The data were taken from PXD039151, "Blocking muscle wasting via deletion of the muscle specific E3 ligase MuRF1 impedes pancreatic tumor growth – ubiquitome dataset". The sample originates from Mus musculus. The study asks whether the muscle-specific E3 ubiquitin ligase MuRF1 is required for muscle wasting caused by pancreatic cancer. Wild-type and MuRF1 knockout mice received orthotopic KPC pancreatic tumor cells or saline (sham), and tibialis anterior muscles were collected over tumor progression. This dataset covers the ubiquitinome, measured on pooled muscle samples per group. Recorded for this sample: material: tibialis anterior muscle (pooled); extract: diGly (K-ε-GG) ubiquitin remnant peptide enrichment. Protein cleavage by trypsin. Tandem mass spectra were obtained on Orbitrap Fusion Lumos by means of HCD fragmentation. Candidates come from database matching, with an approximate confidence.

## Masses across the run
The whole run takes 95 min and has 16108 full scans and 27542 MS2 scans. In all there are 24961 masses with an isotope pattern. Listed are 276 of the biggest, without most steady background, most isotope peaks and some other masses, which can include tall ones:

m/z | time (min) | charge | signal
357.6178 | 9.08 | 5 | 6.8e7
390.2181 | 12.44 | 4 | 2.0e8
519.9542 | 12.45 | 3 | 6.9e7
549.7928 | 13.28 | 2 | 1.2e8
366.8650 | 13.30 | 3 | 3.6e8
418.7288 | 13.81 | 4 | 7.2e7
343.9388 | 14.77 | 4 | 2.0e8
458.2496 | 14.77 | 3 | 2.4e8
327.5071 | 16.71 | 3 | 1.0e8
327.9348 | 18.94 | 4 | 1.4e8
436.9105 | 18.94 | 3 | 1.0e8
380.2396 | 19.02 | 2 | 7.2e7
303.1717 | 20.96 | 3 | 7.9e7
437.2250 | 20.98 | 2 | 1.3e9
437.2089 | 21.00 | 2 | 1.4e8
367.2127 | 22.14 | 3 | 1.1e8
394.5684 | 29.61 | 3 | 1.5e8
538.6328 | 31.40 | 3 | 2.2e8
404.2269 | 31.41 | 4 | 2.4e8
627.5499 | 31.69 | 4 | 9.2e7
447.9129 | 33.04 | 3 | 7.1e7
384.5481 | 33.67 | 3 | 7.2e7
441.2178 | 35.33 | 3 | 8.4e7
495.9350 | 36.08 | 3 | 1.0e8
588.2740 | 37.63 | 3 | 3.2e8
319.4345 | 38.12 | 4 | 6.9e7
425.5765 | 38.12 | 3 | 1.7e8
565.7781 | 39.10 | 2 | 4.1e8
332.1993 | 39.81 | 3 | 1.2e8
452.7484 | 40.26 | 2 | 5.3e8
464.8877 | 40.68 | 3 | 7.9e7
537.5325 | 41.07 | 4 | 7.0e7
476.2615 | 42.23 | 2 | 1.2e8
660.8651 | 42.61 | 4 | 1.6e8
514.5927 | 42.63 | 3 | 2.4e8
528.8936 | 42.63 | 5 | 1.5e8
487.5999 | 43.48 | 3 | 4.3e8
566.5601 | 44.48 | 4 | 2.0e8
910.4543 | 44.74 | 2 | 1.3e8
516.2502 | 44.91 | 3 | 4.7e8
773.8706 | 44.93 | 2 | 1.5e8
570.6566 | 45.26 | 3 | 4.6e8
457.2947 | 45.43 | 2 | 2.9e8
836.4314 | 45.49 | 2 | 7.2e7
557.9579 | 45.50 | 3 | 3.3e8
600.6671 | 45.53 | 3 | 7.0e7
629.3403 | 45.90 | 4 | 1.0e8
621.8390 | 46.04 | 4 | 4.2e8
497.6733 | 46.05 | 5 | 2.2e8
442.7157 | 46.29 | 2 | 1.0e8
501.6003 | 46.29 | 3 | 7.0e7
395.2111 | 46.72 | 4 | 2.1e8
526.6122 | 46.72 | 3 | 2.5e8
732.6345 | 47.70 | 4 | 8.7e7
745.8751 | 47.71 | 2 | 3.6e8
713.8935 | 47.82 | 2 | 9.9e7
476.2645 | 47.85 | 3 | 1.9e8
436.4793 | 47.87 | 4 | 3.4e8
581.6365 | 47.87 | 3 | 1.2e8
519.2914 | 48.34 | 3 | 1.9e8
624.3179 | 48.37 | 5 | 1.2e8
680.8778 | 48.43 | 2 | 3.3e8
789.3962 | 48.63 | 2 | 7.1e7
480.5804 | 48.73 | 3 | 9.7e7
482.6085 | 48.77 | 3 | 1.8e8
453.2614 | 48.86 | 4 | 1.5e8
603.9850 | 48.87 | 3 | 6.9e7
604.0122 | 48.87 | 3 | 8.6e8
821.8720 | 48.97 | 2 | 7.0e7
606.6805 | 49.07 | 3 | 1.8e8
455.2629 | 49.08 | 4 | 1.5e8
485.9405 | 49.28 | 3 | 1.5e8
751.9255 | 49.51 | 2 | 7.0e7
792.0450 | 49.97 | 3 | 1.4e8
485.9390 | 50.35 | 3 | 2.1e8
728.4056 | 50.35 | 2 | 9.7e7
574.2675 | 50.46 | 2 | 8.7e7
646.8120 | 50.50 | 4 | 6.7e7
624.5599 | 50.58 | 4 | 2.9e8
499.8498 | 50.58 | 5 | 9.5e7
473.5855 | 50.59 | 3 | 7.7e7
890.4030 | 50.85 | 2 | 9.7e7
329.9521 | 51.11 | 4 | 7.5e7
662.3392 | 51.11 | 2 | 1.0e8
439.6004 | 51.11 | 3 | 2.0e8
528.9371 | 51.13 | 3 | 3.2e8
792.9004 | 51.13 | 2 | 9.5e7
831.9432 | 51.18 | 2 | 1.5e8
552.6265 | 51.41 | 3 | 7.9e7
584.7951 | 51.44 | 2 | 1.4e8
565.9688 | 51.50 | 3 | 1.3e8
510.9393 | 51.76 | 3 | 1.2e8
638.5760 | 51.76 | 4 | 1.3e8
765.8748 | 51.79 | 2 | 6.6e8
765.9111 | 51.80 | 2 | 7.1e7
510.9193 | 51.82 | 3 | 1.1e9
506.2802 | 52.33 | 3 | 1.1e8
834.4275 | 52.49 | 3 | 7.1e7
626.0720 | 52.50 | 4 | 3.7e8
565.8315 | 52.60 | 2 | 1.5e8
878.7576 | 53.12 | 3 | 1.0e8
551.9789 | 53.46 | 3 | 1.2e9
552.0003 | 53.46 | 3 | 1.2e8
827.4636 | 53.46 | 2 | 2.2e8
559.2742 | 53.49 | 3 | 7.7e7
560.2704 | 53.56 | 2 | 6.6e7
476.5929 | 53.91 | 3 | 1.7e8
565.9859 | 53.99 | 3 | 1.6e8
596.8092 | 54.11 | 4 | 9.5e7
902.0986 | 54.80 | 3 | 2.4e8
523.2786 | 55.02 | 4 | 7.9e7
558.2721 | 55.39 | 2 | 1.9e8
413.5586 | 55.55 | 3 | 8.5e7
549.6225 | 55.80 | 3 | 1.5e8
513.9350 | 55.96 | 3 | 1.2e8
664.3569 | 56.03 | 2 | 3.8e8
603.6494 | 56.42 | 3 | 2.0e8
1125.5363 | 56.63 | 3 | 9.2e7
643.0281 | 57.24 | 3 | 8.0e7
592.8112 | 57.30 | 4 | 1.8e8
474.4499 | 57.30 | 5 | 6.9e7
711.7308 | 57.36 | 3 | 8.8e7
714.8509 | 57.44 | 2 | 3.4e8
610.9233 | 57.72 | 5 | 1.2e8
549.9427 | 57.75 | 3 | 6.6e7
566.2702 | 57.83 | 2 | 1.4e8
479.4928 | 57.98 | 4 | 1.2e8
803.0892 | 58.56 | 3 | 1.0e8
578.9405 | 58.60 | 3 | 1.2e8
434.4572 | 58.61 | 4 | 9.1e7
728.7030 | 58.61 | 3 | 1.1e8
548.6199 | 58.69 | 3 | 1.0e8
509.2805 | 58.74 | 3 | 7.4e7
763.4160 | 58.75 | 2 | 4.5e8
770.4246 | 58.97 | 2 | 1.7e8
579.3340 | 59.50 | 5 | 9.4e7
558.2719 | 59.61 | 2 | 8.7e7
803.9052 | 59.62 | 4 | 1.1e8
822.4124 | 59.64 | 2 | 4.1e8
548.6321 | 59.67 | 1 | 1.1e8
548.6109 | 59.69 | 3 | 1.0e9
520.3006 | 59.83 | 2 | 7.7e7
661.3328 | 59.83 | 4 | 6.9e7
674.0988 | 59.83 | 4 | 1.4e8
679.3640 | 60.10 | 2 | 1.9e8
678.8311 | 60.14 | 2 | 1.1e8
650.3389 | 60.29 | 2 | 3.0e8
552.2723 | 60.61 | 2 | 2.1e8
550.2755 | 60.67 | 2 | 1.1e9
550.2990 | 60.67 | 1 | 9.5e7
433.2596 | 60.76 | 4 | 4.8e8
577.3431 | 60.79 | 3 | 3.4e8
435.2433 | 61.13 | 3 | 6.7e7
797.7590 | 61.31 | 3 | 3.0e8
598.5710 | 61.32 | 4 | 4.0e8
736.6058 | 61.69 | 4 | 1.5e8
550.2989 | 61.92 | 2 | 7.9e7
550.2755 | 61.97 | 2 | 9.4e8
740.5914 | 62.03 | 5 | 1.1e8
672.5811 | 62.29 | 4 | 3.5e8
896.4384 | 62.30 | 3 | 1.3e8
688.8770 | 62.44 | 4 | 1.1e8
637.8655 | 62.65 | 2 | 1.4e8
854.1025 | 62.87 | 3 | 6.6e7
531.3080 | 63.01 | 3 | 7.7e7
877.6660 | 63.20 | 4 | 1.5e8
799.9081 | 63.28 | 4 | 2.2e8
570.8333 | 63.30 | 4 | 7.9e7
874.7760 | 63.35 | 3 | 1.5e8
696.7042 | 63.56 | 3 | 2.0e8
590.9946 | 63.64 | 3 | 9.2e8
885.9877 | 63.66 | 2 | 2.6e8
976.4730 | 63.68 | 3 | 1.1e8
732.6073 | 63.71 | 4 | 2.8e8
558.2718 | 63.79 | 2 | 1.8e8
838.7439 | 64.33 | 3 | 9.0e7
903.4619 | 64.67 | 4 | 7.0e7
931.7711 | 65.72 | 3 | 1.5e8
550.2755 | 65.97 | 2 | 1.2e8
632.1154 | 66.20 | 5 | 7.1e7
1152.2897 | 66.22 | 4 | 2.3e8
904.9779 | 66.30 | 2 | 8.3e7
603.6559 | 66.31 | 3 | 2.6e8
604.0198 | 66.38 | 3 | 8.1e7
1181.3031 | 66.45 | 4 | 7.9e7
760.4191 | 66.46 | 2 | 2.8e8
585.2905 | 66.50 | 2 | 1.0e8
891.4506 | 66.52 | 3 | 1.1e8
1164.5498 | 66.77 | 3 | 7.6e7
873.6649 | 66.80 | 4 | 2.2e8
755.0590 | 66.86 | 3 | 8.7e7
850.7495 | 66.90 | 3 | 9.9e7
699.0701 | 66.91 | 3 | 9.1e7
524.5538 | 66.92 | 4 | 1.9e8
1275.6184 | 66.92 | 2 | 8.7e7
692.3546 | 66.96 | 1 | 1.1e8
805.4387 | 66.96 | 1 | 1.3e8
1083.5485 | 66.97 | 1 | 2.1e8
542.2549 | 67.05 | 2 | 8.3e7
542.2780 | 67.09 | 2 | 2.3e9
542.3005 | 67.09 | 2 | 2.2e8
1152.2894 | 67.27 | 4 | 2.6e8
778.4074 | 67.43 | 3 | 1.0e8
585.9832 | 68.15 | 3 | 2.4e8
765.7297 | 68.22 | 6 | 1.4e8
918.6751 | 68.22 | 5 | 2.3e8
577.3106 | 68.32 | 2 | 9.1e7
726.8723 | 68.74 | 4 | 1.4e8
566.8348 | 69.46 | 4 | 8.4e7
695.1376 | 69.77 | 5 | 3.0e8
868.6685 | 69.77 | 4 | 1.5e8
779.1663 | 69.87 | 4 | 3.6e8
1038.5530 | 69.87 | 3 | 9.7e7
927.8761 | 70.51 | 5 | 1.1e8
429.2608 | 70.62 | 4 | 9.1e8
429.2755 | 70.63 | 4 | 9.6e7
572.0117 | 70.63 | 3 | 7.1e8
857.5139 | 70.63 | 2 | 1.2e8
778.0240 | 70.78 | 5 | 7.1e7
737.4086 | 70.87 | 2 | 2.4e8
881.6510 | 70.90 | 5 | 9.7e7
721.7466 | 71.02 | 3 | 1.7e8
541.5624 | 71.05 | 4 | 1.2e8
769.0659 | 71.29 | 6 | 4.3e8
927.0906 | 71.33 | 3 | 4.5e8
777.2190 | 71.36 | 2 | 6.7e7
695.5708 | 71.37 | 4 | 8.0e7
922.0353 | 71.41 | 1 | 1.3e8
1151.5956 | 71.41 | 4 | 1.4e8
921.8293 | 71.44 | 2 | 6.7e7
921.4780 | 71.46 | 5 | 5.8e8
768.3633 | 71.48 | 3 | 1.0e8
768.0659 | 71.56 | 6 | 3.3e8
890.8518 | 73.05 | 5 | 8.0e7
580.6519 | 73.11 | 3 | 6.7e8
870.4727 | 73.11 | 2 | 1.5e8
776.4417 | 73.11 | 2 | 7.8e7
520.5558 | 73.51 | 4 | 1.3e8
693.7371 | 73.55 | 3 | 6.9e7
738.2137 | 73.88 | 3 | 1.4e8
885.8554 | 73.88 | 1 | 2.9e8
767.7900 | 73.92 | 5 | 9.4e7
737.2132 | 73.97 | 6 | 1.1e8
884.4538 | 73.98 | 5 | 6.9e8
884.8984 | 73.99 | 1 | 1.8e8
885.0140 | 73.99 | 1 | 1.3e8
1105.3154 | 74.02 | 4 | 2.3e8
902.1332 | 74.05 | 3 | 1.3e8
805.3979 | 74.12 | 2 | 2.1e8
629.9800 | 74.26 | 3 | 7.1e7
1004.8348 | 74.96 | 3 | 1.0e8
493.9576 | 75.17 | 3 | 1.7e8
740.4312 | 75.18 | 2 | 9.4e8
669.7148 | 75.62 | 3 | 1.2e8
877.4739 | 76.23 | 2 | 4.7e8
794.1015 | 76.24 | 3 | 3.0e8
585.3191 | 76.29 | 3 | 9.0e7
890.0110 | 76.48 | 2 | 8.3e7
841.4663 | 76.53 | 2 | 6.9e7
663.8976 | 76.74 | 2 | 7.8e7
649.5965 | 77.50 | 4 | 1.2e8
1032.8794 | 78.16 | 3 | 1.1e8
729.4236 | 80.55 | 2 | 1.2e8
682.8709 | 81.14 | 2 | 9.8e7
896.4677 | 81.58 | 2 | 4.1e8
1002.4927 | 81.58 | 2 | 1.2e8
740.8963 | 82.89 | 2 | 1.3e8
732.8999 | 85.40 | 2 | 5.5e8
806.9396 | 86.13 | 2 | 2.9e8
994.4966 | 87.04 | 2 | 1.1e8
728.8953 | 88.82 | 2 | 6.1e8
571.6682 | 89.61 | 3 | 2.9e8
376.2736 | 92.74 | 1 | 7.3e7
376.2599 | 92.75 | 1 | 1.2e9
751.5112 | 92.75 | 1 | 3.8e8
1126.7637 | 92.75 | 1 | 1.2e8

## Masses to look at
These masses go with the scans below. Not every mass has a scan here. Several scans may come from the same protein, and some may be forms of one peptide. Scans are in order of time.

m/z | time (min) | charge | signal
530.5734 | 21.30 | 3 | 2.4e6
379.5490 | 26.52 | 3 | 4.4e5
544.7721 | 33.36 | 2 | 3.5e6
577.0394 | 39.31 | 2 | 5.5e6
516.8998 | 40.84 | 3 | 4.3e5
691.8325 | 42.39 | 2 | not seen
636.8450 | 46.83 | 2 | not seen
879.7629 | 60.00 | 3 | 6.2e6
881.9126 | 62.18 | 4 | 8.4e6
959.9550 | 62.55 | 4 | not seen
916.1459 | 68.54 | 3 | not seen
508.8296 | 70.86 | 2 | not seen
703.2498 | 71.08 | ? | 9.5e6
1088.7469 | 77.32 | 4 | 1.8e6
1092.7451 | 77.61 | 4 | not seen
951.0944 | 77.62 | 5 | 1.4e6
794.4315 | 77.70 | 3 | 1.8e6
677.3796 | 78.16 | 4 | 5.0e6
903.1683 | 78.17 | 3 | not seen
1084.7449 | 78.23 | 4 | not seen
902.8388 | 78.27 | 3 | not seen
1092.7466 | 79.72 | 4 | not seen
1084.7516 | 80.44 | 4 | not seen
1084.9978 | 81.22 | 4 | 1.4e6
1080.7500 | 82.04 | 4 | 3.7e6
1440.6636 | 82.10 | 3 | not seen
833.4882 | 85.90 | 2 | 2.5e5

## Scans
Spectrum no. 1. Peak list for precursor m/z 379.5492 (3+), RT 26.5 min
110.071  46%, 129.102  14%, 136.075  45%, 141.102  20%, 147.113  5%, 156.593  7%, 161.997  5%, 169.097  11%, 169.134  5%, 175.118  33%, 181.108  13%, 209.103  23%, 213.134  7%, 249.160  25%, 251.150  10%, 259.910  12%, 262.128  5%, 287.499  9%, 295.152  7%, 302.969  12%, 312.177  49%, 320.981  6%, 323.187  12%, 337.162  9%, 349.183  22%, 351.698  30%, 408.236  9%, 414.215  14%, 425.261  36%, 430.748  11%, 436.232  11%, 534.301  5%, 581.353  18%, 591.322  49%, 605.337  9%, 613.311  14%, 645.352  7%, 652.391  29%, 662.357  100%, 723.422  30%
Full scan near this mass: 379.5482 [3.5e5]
First choice: YIHAAGVIHR (firm, 99%)
From: Mitogen-activated protein kinase 12 (Mapk12, O08911)
Annotation: Imm-H (110.071), Imm-Y (136.075), y2 2+ (156.593), y1 (175.118), int. HA-CO (181.108), int. HA (209.103), y3 2+ (213.134), a2 (249.160), int. IH (251.150), y8 3+ (287.499), y2-NH3 (295.152), y2 (312.177), int. HAAG (337.162), y3-NH3 (408.236), b3 (414.215), y3 (425.261), y8 2+ (430.748), y5 (581.353), b6 (613.311), y6 (652.391), y7 (723.422)

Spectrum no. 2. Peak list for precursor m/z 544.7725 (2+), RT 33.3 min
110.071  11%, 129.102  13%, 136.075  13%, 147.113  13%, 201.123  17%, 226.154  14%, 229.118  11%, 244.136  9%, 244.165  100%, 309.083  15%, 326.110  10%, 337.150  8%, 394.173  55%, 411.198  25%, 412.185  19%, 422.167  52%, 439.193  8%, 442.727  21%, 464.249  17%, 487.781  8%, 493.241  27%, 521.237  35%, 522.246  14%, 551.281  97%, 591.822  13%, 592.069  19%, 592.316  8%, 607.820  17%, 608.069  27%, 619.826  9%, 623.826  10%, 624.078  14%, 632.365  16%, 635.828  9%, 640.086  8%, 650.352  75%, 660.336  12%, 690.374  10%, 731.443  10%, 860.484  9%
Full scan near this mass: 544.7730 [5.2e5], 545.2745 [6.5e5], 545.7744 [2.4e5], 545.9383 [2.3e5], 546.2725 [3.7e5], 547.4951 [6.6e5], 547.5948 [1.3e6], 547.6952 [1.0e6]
First choice: GGNN[-17.0265]LVSGYPK (speculative, 35%) / GGN[-17.0265]NLVSGYPK (speculative, 35%) / something else (speculative, 30%)
From: Hemopexin (Hpx, Q91X72), if the peptide is right
Annotation under the best match: y1-H2O (129.102), Imm-Y (136.075), y1 (147.113), y2-H2O (226.154), y2 (244.165), b4-NH3 (309.083), b4 (326.110), a5 (411.198), b5-NH3 (422.167), b5 (439.193), y4 (464.249), b6-NH3 (521.237), y5 (551.281), y6 (650.352)

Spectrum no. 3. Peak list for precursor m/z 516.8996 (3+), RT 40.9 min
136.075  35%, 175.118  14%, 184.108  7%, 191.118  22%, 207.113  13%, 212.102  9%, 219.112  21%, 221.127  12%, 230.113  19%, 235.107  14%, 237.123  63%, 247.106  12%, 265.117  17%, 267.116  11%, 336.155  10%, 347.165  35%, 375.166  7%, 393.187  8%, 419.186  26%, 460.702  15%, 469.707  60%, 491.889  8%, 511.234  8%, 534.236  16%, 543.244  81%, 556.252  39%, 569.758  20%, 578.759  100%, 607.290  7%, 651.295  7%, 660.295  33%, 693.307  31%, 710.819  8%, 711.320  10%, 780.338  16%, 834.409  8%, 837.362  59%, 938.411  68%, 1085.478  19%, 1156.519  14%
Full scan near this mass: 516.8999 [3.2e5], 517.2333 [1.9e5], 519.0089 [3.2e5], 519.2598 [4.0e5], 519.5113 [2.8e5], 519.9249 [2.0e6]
First choice: GATYAFTGSHYW[+31.9898]R (good, 90%)
From: Hemopexin (Hpx, Q91X72)
Annotation: Imm-Y (136.075), y1 (175.118), int. AF-CO (191.118), int. YA-CO (207.113), b3-H2O (212.102), int. AF (219.112), b3 (230.113), int. YA (235.107), int. TY-CO (237.123), int. TY-H2O (247.106), int. TY (265.117), int. ATY (336.155), y4 2+ (347.165), b4-H2O (375.166), y2 (393.187), y6 2+ (419.186), y7-H2O 2+ (460.702), y7 2+ (469.707), precursor-NH3 3+ (511.234), y8-H2O 2+ (534.236), y8 2+ (543.244), y3 (556.252), b11-H2O 2+ (569.758), b11 2+ (578.759), y10-H2O 2+ (651.295), y10 2+ (660.295), y4 (693.307), y11 2+ (710.819), y11 2+ 13C (711.320), y5 (780.338), y6 (837.362), y7 (938.411), y8 (1085.478), b11 (1156.519)

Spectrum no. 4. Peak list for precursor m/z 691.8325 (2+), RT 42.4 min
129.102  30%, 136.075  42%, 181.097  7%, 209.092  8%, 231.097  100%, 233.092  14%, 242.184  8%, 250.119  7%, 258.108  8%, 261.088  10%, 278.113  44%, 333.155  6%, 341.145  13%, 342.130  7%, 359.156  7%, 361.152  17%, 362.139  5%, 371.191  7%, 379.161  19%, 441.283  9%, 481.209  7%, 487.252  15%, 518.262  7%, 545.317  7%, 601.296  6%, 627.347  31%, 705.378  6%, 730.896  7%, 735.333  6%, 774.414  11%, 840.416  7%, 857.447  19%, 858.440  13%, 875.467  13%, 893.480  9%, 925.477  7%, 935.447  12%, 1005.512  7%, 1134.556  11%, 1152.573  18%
First choice: YNTFGEALKQPD (firm, 99%)
From: Carbonic anhydrase 3 (Ca3, P16015)
Annotation: Imm-Y (136.075), y2 (231.097), int. LK (242.184), a2 (250.119), int. GEA (258.108), b2-NH3 (261.088), b2 (278.113), y3-H2O (341.145), y3-NH3 (342.130), y3 (359.156), b3-H2O (361.152), b3-NH3 (362.139), int. GEAL (371.191), b3 (379.161), int. ALKQ (441.283), y4 (487.252), y11-H2O 2+ (601.296), y8-NH3 (840.416), y8 (857.447), b10-H2O (1134.556), b10 (1152.573)

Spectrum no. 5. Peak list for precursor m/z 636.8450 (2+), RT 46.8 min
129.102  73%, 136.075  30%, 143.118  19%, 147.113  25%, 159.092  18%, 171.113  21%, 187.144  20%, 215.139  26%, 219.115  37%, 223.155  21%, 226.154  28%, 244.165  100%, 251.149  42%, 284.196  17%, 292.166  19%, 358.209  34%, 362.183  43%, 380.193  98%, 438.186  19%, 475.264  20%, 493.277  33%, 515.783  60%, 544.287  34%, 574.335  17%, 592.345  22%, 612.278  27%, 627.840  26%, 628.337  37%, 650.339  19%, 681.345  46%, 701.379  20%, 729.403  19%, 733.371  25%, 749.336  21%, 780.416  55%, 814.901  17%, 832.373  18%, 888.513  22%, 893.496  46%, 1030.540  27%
First choice: ELHLVHWNPK (firm, 99%)
From: Carbonic anhydrase 3 (Ca3, P16015)
Annotation: y1-H2O (129.102), y1 (147.113), Imm-W (159.092), a2 (215.139), int. LH-CO (223.155), y2-H2O (226.154), y2 (244.165), int. LH (251.149), y3 (358.209), b3-H2O (362.183), b3 (380.193), int. HWN (438.186), b4-H2O (475.264), b4 (493.277), y8 2+ (515.783), y4 (544.287), b5-H2O (574.335), b5 (592.345), precursor-H2O 2+ (627.840), precursor-NH3 2+ (628.337), y5 (681.345), b6 (729.403), y6 (780.416), y7 (893.496)

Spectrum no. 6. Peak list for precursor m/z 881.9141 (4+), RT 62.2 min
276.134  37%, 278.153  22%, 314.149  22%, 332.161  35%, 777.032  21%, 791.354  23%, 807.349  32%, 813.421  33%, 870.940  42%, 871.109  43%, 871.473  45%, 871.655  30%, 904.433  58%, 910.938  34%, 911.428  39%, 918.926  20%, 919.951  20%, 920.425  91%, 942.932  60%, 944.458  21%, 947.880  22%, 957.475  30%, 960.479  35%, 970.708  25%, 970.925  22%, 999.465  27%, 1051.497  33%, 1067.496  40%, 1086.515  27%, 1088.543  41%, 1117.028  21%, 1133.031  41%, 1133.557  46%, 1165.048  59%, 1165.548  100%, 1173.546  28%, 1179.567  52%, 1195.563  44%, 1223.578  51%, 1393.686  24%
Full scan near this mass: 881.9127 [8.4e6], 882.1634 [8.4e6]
First choice: unidentified

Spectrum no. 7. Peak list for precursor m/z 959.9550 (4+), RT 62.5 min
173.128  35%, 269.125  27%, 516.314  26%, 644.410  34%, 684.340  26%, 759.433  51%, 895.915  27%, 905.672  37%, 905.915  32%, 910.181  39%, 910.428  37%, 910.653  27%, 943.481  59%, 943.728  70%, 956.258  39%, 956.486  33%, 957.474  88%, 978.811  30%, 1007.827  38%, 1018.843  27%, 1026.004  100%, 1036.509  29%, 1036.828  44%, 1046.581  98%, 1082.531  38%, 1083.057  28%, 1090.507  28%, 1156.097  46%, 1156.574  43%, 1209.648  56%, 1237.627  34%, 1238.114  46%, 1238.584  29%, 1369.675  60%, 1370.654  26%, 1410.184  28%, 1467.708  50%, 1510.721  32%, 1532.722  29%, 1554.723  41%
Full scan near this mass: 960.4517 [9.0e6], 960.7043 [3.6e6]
First choice: SLGPNTC[+57.0215]SSN[+0.9840]GSSLYFIHGPNLYC[+57.0215]YSSIDKLNAAK (speculative, 35%) / SLGPNTC[+57.0215]SSNGSSLYFIHGPNLYC[+57.0215]YSSIDKLNAAK via the M+1 peak (speculative, 5%) / something else (tentative, 60%)
From: Hemopexin (Hpx, Q91X72), if the peptide is right
Annotation under the best match: a2 (173.128), int. GPN (269.125), y5 (516.314), y6 (644.410), y18 3+ (684.340), y7 (759.433), y17 2+ (957.474), y18 2+ (1026.004), y28 3+ (1036.509), y10 (1046.581), y19 2+ (1082.531), y20 2+ (1156.097), y11 (1209.648), y21 2+ (1237.627), y12 (1369.675), y27 2+ (1510.721), y13 (1532.722)

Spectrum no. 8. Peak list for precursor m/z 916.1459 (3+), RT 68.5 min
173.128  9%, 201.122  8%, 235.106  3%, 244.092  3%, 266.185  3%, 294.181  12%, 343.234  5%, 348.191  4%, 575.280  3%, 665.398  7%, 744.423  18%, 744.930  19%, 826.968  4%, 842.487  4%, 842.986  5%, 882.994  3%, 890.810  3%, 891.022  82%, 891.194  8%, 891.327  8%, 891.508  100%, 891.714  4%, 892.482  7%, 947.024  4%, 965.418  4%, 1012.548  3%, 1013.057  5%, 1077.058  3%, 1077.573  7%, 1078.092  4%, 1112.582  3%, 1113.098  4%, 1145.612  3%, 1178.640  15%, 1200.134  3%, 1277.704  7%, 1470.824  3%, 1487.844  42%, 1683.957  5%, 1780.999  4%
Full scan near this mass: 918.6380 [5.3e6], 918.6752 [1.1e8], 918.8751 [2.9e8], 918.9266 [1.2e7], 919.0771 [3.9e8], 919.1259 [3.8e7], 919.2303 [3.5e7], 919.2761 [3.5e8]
First choice: SLFSSAEN[+0.9840]EPPVPLVGNWRPPQPVK (tentative, 60%) / SLFSSAENEPPVPLVGNWRPPQPVK via the M+1 peak (speculative, 5%) / something else (speculative, 35%)
From: Carbonic anhydrase 3 (Ca3, P16015), if the peptide is right
Annotation under the best match: a2 (173.128), b2 (201.122), int. FS (235.106), int. PPV (294.181), y3 (343.234), b3 (348.191), b6-H2O (575.280), y6 (665.398), y13 2+ (744.423), y13 2+ 13C (744.930), y15 2+ (842.487), y15 2+ 13C (842.986), y16 2+ (891.022), y17-NH3 2+ (947.024), y18 2+ (1013.057), y19 2+ (1077.573), y20 2+ (1113.098), y10 (1178.640), y22 2+ (1200.134), y11 (1277.704), y13-NH3 (1470.824), y13 (1487.844), y15 (1683.957), y16 (1780.999)

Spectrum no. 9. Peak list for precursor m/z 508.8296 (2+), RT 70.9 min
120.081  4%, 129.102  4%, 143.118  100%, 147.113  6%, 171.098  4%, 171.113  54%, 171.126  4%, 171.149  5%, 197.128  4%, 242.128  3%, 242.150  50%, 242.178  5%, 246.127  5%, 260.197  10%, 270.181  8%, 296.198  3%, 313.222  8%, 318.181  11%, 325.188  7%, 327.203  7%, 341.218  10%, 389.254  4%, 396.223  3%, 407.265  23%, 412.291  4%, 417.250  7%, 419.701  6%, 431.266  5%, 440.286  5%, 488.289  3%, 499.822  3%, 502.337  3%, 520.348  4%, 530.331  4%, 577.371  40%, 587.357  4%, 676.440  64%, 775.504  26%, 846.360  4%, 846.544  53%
First choice: GIAVVGIFLK (firm, 99%)
From: Carbonic anhydrase 3 (Ca3, P16015)
Annotation: Imm-F (120.081), y1-H2O (129.102), a2 (143.118), y1 (147.113), b2 (171.113), b3 (242.150), y2 (260.197), int. AVV (270.181), a4 (313.222), int. GIF (318.181), int. AVVG (327.203), b4 (341.218), y3-H2O (389.254), y3 (407.265), a5 (412.291), int. VGIF (417.250), int. GIFL (431.266), b5 (440.286), precursor-H2O 2+ (499.822), y4-H2O (502.337), y4 (520.348), y5 (577.371), y6 (676.440), y7 (775.504), y8 (846.544)

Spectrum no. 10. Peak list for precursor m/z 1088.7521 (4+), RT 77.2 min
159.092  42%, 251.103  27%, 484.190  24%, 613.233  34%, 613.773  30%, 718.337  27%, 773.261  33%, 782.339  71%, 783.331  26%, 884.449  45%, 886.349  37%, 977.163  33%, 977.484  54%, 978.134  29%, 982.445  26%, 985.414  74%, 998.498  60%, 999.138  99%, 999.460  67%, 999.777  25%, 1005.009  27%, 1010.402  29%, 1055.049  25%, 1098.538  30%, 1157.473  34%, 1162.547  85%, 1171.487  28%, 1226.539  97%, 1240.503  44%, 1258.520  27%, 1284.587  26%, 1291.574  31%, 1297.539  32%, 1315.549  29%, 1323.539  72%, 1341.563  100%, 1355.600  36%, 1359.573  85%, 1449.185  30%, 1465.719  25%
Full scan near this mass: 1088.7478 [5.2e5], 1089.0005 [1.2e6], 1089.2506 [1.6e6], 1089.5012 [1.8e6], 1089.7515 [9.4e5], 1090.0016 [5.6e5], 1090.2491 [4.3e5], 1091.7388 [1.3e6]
First choice: DYWTYHGSFTTPPC[+57.0215]EEC[+57.0215]IVWLLLKEPM[+15.9949]TVSSDQM[+15.9949]AK (good, 90%)
From: Carbonic anhydrase 3 (Ca3, P16015)
Annotation: Imm-W (159.092), a2 (251.103), int. PPC[+57.0215]E (484.190), int. PPC[+57.0215]EE (613.233), y11 2+ (613.773), y7-CH4SO (718.337), int. PPC[+57.0215]EEC[+57.0215] (773.261), y7 (782.339), y9 (982.445), y17 2+ (1005.009), b8 (1010.402), b9 (1157.473), y11-CH4SO (1162.547), y11 (1226.539), b10-H2O (1240.503), b10 (1258.520), b11-H2O (1341.563), y12 (1355.600), b11 (1359.573)

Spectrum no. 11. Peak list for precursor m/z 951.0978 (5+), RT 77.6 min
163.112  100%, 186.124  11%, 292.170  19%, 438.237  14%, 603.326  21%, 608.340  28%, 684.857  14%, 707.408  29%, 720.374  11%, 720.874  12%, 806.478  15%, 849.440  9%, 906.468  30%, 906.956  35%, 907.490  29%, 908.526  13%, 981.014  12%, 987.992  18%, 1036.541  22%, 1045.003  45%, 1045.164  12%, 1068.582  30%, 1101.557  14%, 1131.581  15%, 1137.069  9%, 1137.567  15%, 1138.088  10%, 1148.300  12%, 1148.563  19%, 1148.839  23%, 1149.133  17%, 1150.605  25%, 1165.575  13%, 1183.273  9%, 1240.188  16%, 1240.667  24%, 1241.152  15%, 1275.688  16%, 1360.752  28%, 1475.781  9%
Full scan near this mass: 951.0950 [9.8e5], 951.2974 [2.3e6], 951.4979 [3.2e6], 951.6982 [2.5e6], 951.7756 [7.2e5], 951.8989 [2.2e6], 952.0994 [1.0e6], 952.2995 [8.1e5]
First choice: no confident match

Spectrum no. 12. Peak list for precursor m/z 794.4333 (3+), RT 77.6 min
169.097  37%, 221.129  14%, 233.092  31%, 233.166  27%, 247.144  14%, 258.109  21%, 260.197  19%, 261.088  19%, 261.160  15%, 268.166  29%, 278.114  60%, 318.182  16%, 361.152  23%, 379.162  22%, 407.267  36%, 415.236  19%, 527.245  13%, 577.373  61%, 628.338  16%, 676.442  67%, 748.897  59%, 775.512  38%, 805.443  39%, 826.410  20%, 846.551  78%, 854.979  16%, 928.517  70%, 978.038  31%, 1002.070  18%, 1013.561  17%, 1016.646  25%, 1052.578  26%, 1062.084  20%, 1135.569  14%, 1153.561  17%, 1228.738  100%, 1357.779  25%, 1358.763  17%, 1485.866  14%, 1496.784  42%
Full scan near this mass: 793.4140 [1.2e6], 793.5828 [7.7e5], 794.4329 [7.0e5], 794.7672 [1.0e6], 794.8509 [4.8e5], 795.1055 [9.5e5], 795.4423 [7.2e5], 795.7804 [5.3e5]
Against scan 4, the neutral mass is about 998.63 Da heavier. The peaks in common include scan 4's b2 and b3. Shifted by that mass: that scan's y3 to 1357.779 (y13 here), y4 to 1485.866 (y14 here).
First choice: YNTFGEALKQ[+0.9840]PDGIAVVGIFLK (firm, 99%)
From: Carbonic anhydrase 3 (Ca3, P16015)
Annotation: int. IF-CO (233.166), int. GEA (258.109), y2 (260.197), b2-NH3 (261.088), int. IF (261.160), b2 (278.114), int. GIF (318.182), b3-H2O (361.152), b3 (379.162), y3 (407.267), y5 (577.373), y6 (676.442), y7 (775.512), y8 (846.551), y19 2+ (1002.070), y10 (1016.646), y20 2+ (1052.578), b10 (1153.561), y12 (1228.738), y13 (1357.779), y14 (1485.866)

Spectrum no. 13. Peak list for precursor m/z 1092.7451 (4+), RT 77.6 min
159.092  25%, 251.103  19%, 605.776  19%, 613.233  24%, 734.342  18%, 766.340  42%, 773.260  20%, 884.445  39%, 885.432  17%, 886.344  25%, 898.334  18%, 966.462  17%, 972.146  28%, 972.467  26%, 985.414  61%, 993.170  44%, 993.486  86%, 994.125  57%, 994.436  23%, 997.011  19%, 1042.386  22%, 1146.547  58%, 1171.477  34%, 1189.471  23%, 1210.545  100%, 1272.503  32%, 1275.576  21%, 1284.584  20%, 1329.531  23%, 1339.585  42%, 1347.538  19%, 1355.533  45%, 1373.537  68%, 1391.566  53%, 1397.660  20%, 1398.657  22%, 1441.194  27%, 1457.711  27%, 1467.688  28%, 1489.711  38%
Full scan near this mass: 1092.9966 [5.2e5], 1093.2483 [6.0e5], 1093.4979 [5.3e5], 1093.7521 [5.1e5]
First choice: DYW[+31.9898]TYHGSFTTPPC[+57.0215]EEC[+57.0215]IVWLLLKEPM[+15.9949]TVSSDQMAK (speculative, 25%) / DYW[+31.9898]TYHGSFTTPPC[+57.0215]EEC[+57.0215]IVWLLLKEP[+15.9949]MTVSSDQMAK (speculative, 10%) / something else (fair, 65%)
From: Carbonic anhydrase 3 (Ca3, P16015), if the peptide is right
Annotation under the best match: Imm-W (159.092), a2 (251.103), y11 2+ (605.776), int. PPC[+57.0215]EE (613.233), y13 2+ (734.342), y7 (766.340), int. PPC[+57.0215]EEC[+57.0215] (773.260), b6 (898.334), y9 (966.462), y17 2+ (997.011), b8 (1042.386), y11-CH4SO (1146.547), b9 (1189.471), y11 (1210.545), b10-H2O (1272.503), y12 (1339.585), b11-H2O (1373.537), b11 (1391.566), y13 (1467.688)

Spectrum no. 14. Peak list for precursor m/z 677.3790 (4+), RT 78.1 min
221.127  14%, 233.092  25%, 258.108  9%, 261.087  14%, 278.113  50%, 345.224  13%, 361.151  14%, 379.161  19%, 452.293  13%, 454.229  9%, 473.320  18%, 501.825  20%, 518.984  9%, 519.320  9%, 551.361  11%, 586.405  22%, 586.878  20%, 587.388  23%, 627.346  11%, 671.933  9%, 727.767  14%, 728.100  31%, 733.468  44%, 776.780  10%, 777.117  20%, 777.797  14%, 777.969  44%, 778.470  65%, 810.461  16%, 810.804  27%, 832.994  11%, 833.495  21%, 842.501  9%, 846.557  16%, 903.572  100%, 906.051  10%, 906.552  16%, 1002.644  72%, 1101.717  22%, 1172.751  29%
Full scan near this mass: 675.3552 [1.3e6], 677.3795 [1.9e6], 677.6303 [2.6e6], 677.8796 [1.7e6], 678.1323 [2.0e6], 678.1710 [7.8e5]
First choice: YNTFGEALKQPDGIAVVGIFLKIGR (firm, 99%)
From: Carbonic anhydrase 3 (Ca3, P16015)
Annotation: int. GEA (258.108), b2-NH3 (261.087), b2 (278.113), y3 (345.224), b3-H2O (361.151), b3 (379.161), y8 2+ (452.293), int. PDGIA (454.229), y4 (473.320), y9 2+ (501.825), y15 3+ (518.984), y15 3+ 13C (519.320), y10 2+ (551.361), y5 (586.405), y11 2+ (586.878), y13 2+ (671.933), y21 3+ (727.767), y21 3+ 13C (728.100), y6 (733.468), y22 3+ (776.780), y22 3+ 13C (777.117), y15 2+ (777.969), y15 2+ 13C (778.470), y23 3+ (810.461), y16-H2O 2+ (832.994), y16-NH3 2+ (833.495), y7 (846.557), y8 (903.572), y17 2+ (906.051), y17 2+ 13C (906.552), y9 (1002.644), y10 (1101.717), y11 (1172.751)

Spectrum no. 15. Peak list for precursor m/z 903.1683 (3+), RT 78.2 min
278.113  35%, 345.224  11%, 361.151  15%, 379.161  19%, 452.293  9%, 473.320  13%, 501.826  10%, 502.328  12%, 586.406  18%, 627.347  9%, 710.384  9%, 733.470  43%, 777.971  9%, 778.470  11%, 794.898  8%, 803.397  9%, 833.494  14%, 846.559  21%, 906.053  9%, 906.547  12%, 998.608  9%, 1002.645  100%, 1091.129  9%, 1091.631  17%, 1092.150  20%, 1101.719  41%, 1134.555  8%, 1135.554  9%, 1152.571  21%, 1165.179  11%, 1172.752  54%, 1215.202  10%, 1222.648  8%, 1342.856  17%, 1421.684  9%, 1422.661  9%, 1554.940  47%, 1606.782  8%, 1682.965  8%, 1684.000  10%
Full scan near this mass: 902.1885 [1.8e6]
First choice: YNTFGEALKQPDGIAVVGIFLKIGR via the M+1 peak (fair, 75%) / YNTFGEALKQ[+0.9840]PDGIAVVGIFLKIGR (speculative, 15%)
From: Carbonic anhydrase 3 (Ca3, P16015)
Annotation under the best match: b2 (278.113), y3 (345.224), b3-H2O (361.151), b3 (379.161), y8 2+ (452.293), y4 (473.320), y9 2+ (501.826), y9 2+ 13C (502.328), y5 (586.406), y6 (733.470), y15 2+ (777.971), y15 2+ 13C (778.470), b15 2+ (803.397), y16-NH3 2+ (833.494), y7 (846.559), y17 2+ (906.053), y9 (1002.645), y21 2+ (1091.129), y21 2+ 13C (1091.631), y10 (1101.719), b10-H2O (1134.555), b10-NH3 (1135.554), b10 (1152.571), y11 (1172.752), y23 2+ (1215.202), y13 (1342.856), b13 (1421.684), y15 (1554.940)

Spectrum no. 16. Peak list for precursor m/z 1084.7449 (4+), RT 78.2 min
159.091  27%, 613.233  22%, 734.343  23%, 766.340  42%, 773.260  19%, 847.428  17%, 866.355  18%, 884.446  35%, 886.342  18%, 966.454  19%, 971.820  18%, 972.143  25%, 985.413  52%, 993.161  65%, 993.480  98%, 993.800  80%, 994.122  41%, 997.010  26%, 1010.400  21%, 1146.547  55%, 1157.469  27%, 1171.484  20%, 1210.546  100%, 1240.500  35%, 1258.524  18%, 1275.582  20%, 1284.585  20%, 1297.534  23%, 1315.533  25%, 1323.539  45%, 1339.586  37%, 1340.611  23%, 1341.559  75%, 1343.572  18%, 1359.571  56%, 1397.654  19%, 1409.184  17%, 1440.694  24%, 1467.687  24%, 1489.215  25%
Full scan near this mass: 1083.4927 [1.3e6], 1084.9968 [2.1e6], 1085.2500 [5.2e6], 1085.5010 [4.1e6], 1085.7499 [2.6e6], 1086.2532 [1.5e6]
Relative to scan 10, this peptide measures about 16.03 Da lighter. The peaks in common include scan 10's b8, b9, b10 and b11. Moved by the same mass, divided by the ion's charge: that scan's y12 to 1339.586, y17 2+ to 997.010.
First choice: DYWTYHGSFTTPPC[+57.0215]EEC[+57.0215]IVWLLLKEPM[+15.9949]TVSSDQMAK (good, 90%)
From: Carbonic anhydrase 3 (Ca3, P16015)
Annotation: Imm-W (159.091), int. PPC[+57.0215]EE (613.233), y13 2+ (734.343), y7 (766.340), int. PPC[+57.0215]EEC[+57.0215] (773.260), y15 2+ (847.428), b6 (866.355), y9 (966.454), y17 2+ (997.010), b8 (1010.400), y11-CH4SO (1146.547), b9 (1157.469), y11 (1210.546), b10-H2O (1240.500), b10 (1258.524), y12-CH4SO (1275.582), y12 (1339.586), b11-H2O (1341.559), b11 (1359.571), y24 2+ (1440.694), y13 (1467.687), y25 2+ (1489.215)

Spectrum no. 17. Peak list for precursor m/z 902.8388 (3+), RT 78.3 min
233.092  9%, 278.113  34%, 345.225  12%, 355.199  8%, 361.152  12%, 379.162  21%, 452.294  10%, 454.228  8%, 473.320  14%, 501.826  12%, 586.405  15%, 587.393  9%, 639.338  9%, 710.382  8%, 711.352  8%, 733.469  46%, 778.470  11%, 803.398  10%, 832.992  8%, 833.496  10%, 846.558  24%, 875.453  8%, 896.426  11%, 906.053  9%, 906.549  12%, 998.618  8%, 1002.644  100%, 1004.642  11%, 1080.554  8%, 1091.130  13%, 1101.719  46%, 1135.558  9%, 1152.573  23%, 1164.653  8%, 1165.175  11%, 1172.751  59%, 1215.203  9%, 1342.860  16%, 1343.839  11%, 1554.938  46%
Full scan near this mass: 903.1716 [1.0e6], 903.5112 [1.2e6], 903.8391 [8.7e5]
The same neutral mass as scan 14, in a different charge state and at about the same time. Shared peaks include scan 14's y6, y7, y8 2+, y9, y9 2+, y10, y11 and y17 2+.
First choice: YNTFGEALKQPDGIAVVGIFLKIGR (firm, 99%)
From: Carbonic anhydrase 3 (Ca3, P16015)
Annotation: b2 (278.113), y3 (345.225), b3-H2O (361.152), b3 (379.162), y8 2+ (452.294), int. PDGIA (454.228), y4 (473.320), y9 2+ (501.826), y5 (586.405), y6 (733.469), b15 2+ (803.398), y16-H2O 2+ (832.992), y16-NH3 2+ (833.496), y7 (846.558), b8 (896.426), y17 2+ (906.053), y17 2+ 13C (906.549), y9 (1002.644), y21 2+ (1091.130), y10 (1101.719), b10-NH3 (1135.558), b10 (1152.573), y11 (1172.751), y23 2+ (1215.203), y13 (1342.860), y15 (1554.938)

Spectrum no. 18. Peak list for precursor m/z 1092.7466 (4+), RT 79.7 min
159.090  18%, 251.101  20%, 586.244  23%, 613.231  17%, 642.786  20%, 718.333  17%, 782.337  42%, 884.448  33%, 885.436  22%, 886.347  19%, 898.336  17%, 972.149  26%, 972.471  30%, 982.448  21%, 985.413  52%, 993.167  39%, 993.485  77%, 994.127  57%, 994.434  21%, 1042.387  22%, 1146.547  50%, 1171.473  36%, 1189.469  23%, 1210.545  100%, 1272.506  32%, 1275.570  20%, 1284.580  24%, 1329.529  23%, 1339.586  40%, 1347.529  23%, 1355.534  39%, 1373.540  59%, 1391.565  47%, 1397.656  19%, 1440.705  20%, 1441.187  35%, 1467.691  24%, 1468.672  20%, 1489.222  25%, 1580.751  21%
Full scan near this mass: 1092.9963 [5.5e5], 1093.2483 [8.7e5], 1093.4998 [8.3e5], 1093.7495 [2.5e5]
First choice: DYW[+31.9898]TYHGSFTTPPC[+57.0215]EEC[+57.0215]IVWLLLKEPMTVSSDQM[+15.9949]AK (speculative, 35%) / something else (fair, 65%)
From: Carbonic anhydrase 3 (Ca3, P16015), if the peptide is right
Annotation: Imm-W (159.090), a2 (251.101), int. PPC[+57.0215]EE (613.231), y7-CH4SO (718.333), y7 (782.337), b6 (898.336), y9 (982.448), b8 (1042.387), y11-CH4SO (1146.547), b9 (1189.469), y11 (1210.545), b10-H2O (1272.506), y12 (1339.586), b11-H2O (1373.540), b11 (1391.565), y24 2+ (1440.705), y13 (1467.691), y25 2+ (1489.222), y14 (1580.751)

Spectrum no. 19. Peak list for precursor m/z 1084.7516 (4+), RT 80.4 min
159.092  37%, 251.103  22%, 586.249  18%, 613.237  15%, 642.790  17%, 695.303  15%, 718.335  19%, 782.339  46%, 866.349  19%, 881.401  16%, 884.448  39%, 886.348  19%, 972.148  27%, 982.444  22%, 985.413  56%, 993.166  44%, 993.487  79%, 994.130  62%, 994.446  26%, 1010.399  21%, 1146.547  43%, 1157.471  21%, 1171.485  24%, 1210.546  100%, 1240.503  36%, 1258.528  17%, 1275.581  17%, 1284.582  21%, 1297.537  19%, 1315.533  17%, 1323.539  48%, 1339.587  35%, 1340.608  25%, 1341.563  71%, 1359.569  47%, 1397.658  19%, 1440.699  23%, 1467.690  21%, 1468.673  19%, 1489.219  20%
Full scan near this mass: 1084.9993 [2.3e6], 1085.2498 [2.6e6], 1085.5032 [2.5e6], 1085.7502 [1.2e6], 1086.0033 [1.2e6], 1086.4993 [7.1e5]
Same precursor as scan 16, but 2 min later. A modification may sit on another residue here, which would move the fragments between the two sites. The peaks in common include that scan's b9, b10, b11, y11, y12, y13, y24 2+ and y25 2+.
First choice: DYWTYHGSFTTPPC[+57.0215]EEC[+57.0215]IVWLLLKEPMTVSSDQM[+15.9949]AK (good, 90%)
From: Carbonic anhydrase 3 (Ca3, P16015)
Annotation: Imm-W (159.092), a2 (251.103), y6 (695.303), y7-CH4SO (718.335), y7 (782.339), b6 (866.349), y8 (881.401), y9 (982.444), b8 (1010.399), y11-CH4SO (1146.547), b9 (1157.471), y11 (1210.546), b10-H2O (1240.503), b10 (1258.528), y12 (1339.587), b11-H2O (1341.563), b11 (1359.569), y24 2+ (1440.699), y13 (1467.690), y25 2+ (1489.219)

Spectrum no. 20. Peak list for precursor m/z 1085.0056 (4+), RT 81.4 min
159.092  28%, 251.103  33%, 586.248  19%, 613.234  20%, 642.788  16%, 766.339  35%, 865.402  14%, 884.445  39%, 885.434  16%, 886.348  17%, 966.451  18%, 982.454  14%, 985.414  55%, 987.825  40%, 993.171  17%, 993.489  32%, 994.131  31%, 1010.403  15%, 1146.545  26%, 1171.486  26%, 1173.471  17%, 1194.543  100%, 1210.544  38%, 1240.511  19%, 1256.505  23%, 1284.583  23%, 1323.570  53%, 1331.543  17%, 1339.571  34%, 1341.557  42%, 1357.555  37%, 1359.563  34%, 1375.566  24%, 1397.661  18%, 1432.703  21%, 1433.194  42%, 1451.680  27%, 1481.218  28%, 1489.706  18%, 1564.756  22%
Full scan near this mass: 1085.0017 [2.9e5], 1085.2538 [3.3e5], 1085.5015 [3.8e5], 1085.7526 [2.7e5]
First choice: DYWTYHGSFTTP[+15.9949]PC[+57.0215]EEC[+57.0215]IVWLLLKEPMTVSSDQMAK via the M+1 peak (speculative, 35%) / DYW[+15.9949]TYHGSFTTPPC[+57.0215]EEC[+57.0215]IVWLLLKEPMTVSSDQMAK via the M+1 peak (speculative, 25%) / DYWTYHGSFTTPP[+15.9949]C[+57.0215]EEC[+57.0215]IVWLLLKEPMTVSSDQMAK via the M+1 peak (speculative, 15%) / DYWTYHGSFTTPPC[+57.0215]EEC[+57.0215]IVW[+15.9949]LLLKEPMTVSSDQMAK via the M+1 peak (speculative, 10%) / something else (speculative, 15%)
From: Carbonic anhydrase 3 (Ca3, P16015), if the peptide is right
Annotation under the best match: Imm-W (159.092), a2 (251.103), y7 (766.339), y8 (865.402), y9 (966.451), b8 (1010.403), b19-H2O 2+ (1171.486), y11 (1194.543), b10-H2O (1240.511), y12 (1323.570), b11-H2O (1341.557), b11 (1359.563), y24 2+ (1432.703), y24 2+ 13C (1433.194), y13 (1451.680), y14 (1564.756)

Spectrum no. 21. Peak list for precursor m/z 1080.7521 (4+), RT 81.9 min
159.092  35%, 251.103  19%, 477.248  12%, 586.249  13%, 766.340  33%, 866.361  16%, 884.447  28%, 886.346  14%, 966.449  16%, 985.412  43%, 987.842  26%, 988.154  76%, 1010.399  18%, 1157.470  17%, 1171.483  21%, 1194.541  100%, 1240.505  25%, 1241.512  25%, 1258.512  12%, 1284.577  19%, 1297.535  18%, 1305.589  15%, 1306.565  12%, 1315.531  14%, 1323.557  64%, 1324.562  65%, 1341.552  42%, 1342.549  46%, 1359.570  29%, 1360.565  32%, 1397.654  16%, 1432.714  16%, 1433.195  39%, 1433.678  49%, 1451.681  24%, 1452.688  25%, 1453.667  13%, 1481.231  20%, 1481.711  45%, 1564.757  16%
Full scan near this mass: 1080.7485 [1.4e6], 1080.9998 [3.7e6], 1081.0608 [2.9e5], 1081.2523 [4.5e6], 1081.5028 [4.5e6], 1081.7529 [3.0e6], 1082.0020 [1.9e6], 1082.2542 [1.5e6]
Compared with scan 16, this peptide measures about 15.97 Da lighter. The peaks in common include scan 16's b6, b8, b9, b10, b11, y7 and y9. Shifted by that mass, divided by the ion's charge: scan 16's y24 2+ to 1432.714, y25 2+ to 1481.231.
First choice: DYWTYHGSFTTPPC[+57.0215]EEC[+57.0215]IVWLLLKEPMTVSSDQMAK (good, 90%)
From: Carbonic anhydrase 3 (Ca3, P16015)
Annotation: Imm-W (159.092), a2 (251.103), y4 (477.248), y7 (766.340), b6 (866.361), y9 (966.449), b8 (1010.399), b9 (1157.470), y11 (1194.541), b10-H2O (1240.505), b10-H2O 13C (1241.512), b10 (1258.512), y12-H2O (1305.589), y12-NH3 (1306.565), b11-H2O (1341.552), b11-H2O 13C (1342.549), b11 (1359.570), b11 13C (1360.565), y24 2+ (1432.714), y13-H2O (1433.678), y13 (1451.681), y13 13C (1452.688), y25 2+ (1481.231), y14 (1564.757)

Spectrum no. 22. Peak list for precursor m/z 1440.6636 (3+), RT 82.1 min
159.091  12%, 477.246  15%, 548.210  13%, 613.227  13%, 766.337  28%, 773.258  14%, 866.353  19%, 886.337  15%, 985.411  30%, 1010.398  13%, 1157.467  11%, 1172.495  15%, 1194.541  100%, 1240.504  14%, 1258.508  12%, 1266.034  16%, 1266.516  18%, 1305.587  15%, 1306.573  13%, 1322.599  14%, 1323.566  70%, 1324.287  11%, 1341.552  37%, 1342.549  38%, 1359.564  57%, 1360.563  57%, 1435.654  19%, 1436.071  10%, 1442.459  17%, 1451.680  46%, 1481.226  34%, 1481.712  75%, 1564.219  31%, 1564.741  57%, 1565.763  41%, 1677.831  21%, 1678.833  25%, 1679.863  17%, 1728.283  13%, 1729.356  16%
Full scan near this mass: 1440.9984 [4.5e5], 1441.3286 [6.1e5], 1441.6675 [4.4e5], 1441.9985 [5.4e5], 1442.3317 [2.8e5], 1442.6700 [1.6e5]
The same neutral mass as scan 21, in a different charge state and at about the same time. The peaks in common include scan 21's b10, b11, y4, y7, y11, y13, y14 and y25 2+.
First choice: DYWTYHGSFTTPPC[+57.0215]EEC[+57.0215]IVWLLLKEPMTVSSDQMAK (good, 90%)
From: Carbonic anhydrase 3 (Ca3, P16015)
Annotation: Imm-W (159.091), y4 (477.246), b4-H2O (548.210), int. PPC[+57.0215]EE (613.227), y7 (766.337), int. PPC[+57.0215]EEC[+57.0215] (773.258), b6 (866.353), b8 (1010.398), b9 (1157.467), b19 2+ (1172.495), y11 (1194.541), b10-H2O (1240.504), b10 (1258.508), y12-H2O (1305.587), y12-NH3 (1306.573), y12 (1323.566), b11-H2O (1341.552), b11-H2O 13C (1342.549), b11 (1359.564), b11 13C (1360.563), y13 (1451.680), y25 2+ (1481.226), y14 (1564.741), y15 (1677.831), y15 13C (1678.833), b28 2+ (1728.283)

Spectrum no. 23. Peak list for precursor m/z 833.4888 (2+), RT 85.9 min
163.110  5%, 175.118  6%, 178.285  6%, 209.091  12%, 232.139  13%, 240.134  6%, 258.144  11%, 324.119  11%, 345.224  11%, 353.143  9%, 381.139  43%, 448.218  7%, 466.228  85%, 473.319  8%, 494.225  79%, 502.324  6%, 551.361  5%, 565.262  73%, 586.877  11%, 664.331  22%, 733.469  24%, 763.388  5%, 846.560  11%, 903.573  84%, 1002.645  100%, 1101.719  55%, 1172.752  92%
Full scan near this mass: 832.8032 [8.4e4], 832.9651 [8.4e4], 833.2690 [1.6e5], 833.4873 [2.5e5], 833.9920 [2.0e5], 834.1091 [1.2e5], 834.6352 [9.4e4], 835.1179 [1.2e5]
Compared with scan 14, this peptide measures about 1040.52 Da lighter. The peaks in common include scan 14's y6, y7, y8, y9, y10, y10 2+, y11 and y11 2+.
First choice: [-17.0265]-QPDGIAVVGIFLKIGR (firm, 99%)
From: Carbonic anhydrase 3 (Ca3, P16015)
Annotation: y1 (175.118), b2 (209.091), y2 (232.139), b3 (324.119), y3 (345.224), a4 (353.143), b4 (381.139), a5 (466.228), y4 (473.319), b5 (494.225), y10 2+ (551.361), b6 (565.262), y11 2+ (586.877), b7 (664.331), y6 (733.469), b8 (763.388), y7 (846.560), y8 (903.573), y9 (1002.645), y10 (1101.719), y11 (1172.752)

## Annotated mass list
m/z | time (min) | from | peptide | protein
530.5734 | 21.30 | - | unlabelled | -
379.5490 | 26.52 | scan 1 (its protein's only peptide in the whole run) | YIHAAGVIHR | Mapk12 (rests on one peptide)
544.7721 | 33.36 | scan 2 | GGNN[-17.0265]LVSGYPK (only a guess) | Hpx, if the peptide is right
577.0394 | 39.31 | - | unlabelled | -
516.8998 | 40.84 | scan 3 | GATYAFTGSHYW[+31.9898]R | Hpx
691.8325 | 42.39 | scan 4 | YNTFGEALKQPD | Ca3
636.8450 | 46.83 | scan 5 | ELHLVHWNPK | Ca3
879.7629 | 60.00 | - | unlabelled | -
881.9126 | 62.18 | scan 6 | unlabelled | -
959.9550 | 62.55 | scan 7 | SLGPNTC[+57.0215]SSN[+0.9840]GSSLYFIHGPNLYC[+57.0215]YSSIDKLNAAK (only a guess) | Hpx, if the peptide is right
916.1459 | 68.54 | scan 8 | SLFSSAEN[+0.9840]EPPVPLVGNWRPPQPVK (uncertain) | Ca3, if the peptide is right
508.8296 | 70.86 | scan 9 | GIAVVGIFLK | Ca3
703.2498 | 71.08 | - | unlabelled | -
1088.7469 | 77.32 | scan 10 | DYWTYHGSFTTPPC[+57.0215]EEC[+57.0215]IVWLLLKEPM[+15.9949]TVSSDQM[+15.9949]AK | Ca3
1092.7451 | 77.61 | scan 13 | DYW[+31.9898]TYHGSFTTPPC[+57.0215]EEC[+57.0215]IVWLLLKEPM[+15.9949]TVSSDQMAK (only a guess) | Ca3, if the peptide is right
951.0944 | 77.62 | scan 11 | unlabelled | -
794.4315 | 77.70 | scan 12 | YNTFGEALKQ[+0.9840]PDGIAVVGIFLK | Ca3
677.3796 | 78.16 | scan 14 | YNTFGEALKQPDGIAVVGIFLKIGR | Ca3
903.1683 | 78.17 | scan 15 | YNTFGEALKQPDGIAVVGIFLKIGR via the M+1 peak (uncertain) | Ca3
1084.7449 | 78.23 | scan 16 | DYWTYHGSFTTPPC[+57.0215]EEC[+57.0215]IVWLLLKEPM[+15.9949]TVSSDQMAK | Ca3
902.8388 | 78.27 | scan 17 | YNTFGEALKQPDGIAVVGIFLKIGR | Ca3
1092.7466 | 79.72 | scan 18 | DYW[+31.9898]TYHGSFTTPPC[+57.0215]EEC[+57.0215]IVWLLLKEPMTVSSDQM[+15.9949]AK (only a guess) | Ca3, if the peptide is right
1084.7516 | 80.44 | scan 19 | DYWTYHGSFTTPPC[+57.0215]EEC[+57.0215]IVWLLLKEPMTVSSDQM[+15.9949]AK | Ca3
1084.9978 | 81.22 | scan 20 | DYWTYHGSFTTP[+15.9949]PC[+57.0215]EEC[+57.0215]IVWLLLKEPMTVSSDQMAK via the M+1 peak (only a guess) | Ca3, if the peptide is right
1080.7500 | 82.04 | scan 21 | DYWTYHGSFTTPPC[+57.0215]EEC[+57.0215]IVWLLLKEPMTVSSDQMAK | Ca3
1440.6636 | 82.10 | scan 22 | DYWTYHGSFTTPPC[+57.0215]EEC[+57.0215]IVWLLLKEPMTVSSDQMAK | Ca3
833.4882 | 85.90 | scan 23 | [-17.0265]-QPDGIAVVGIFLKIGR | Ca3

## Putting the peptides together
- Scans 4, 5, 9, 10, 12, 14, 15, 16, 17, 19, 21, 22 and 23: 7 peptides of Carbonic anhydrase 3 (Ca3, P16015). These scans cover residues 117-151 and 189-224 of its 260 residues. Scans 8, 13, 18 and 20 may belong here too.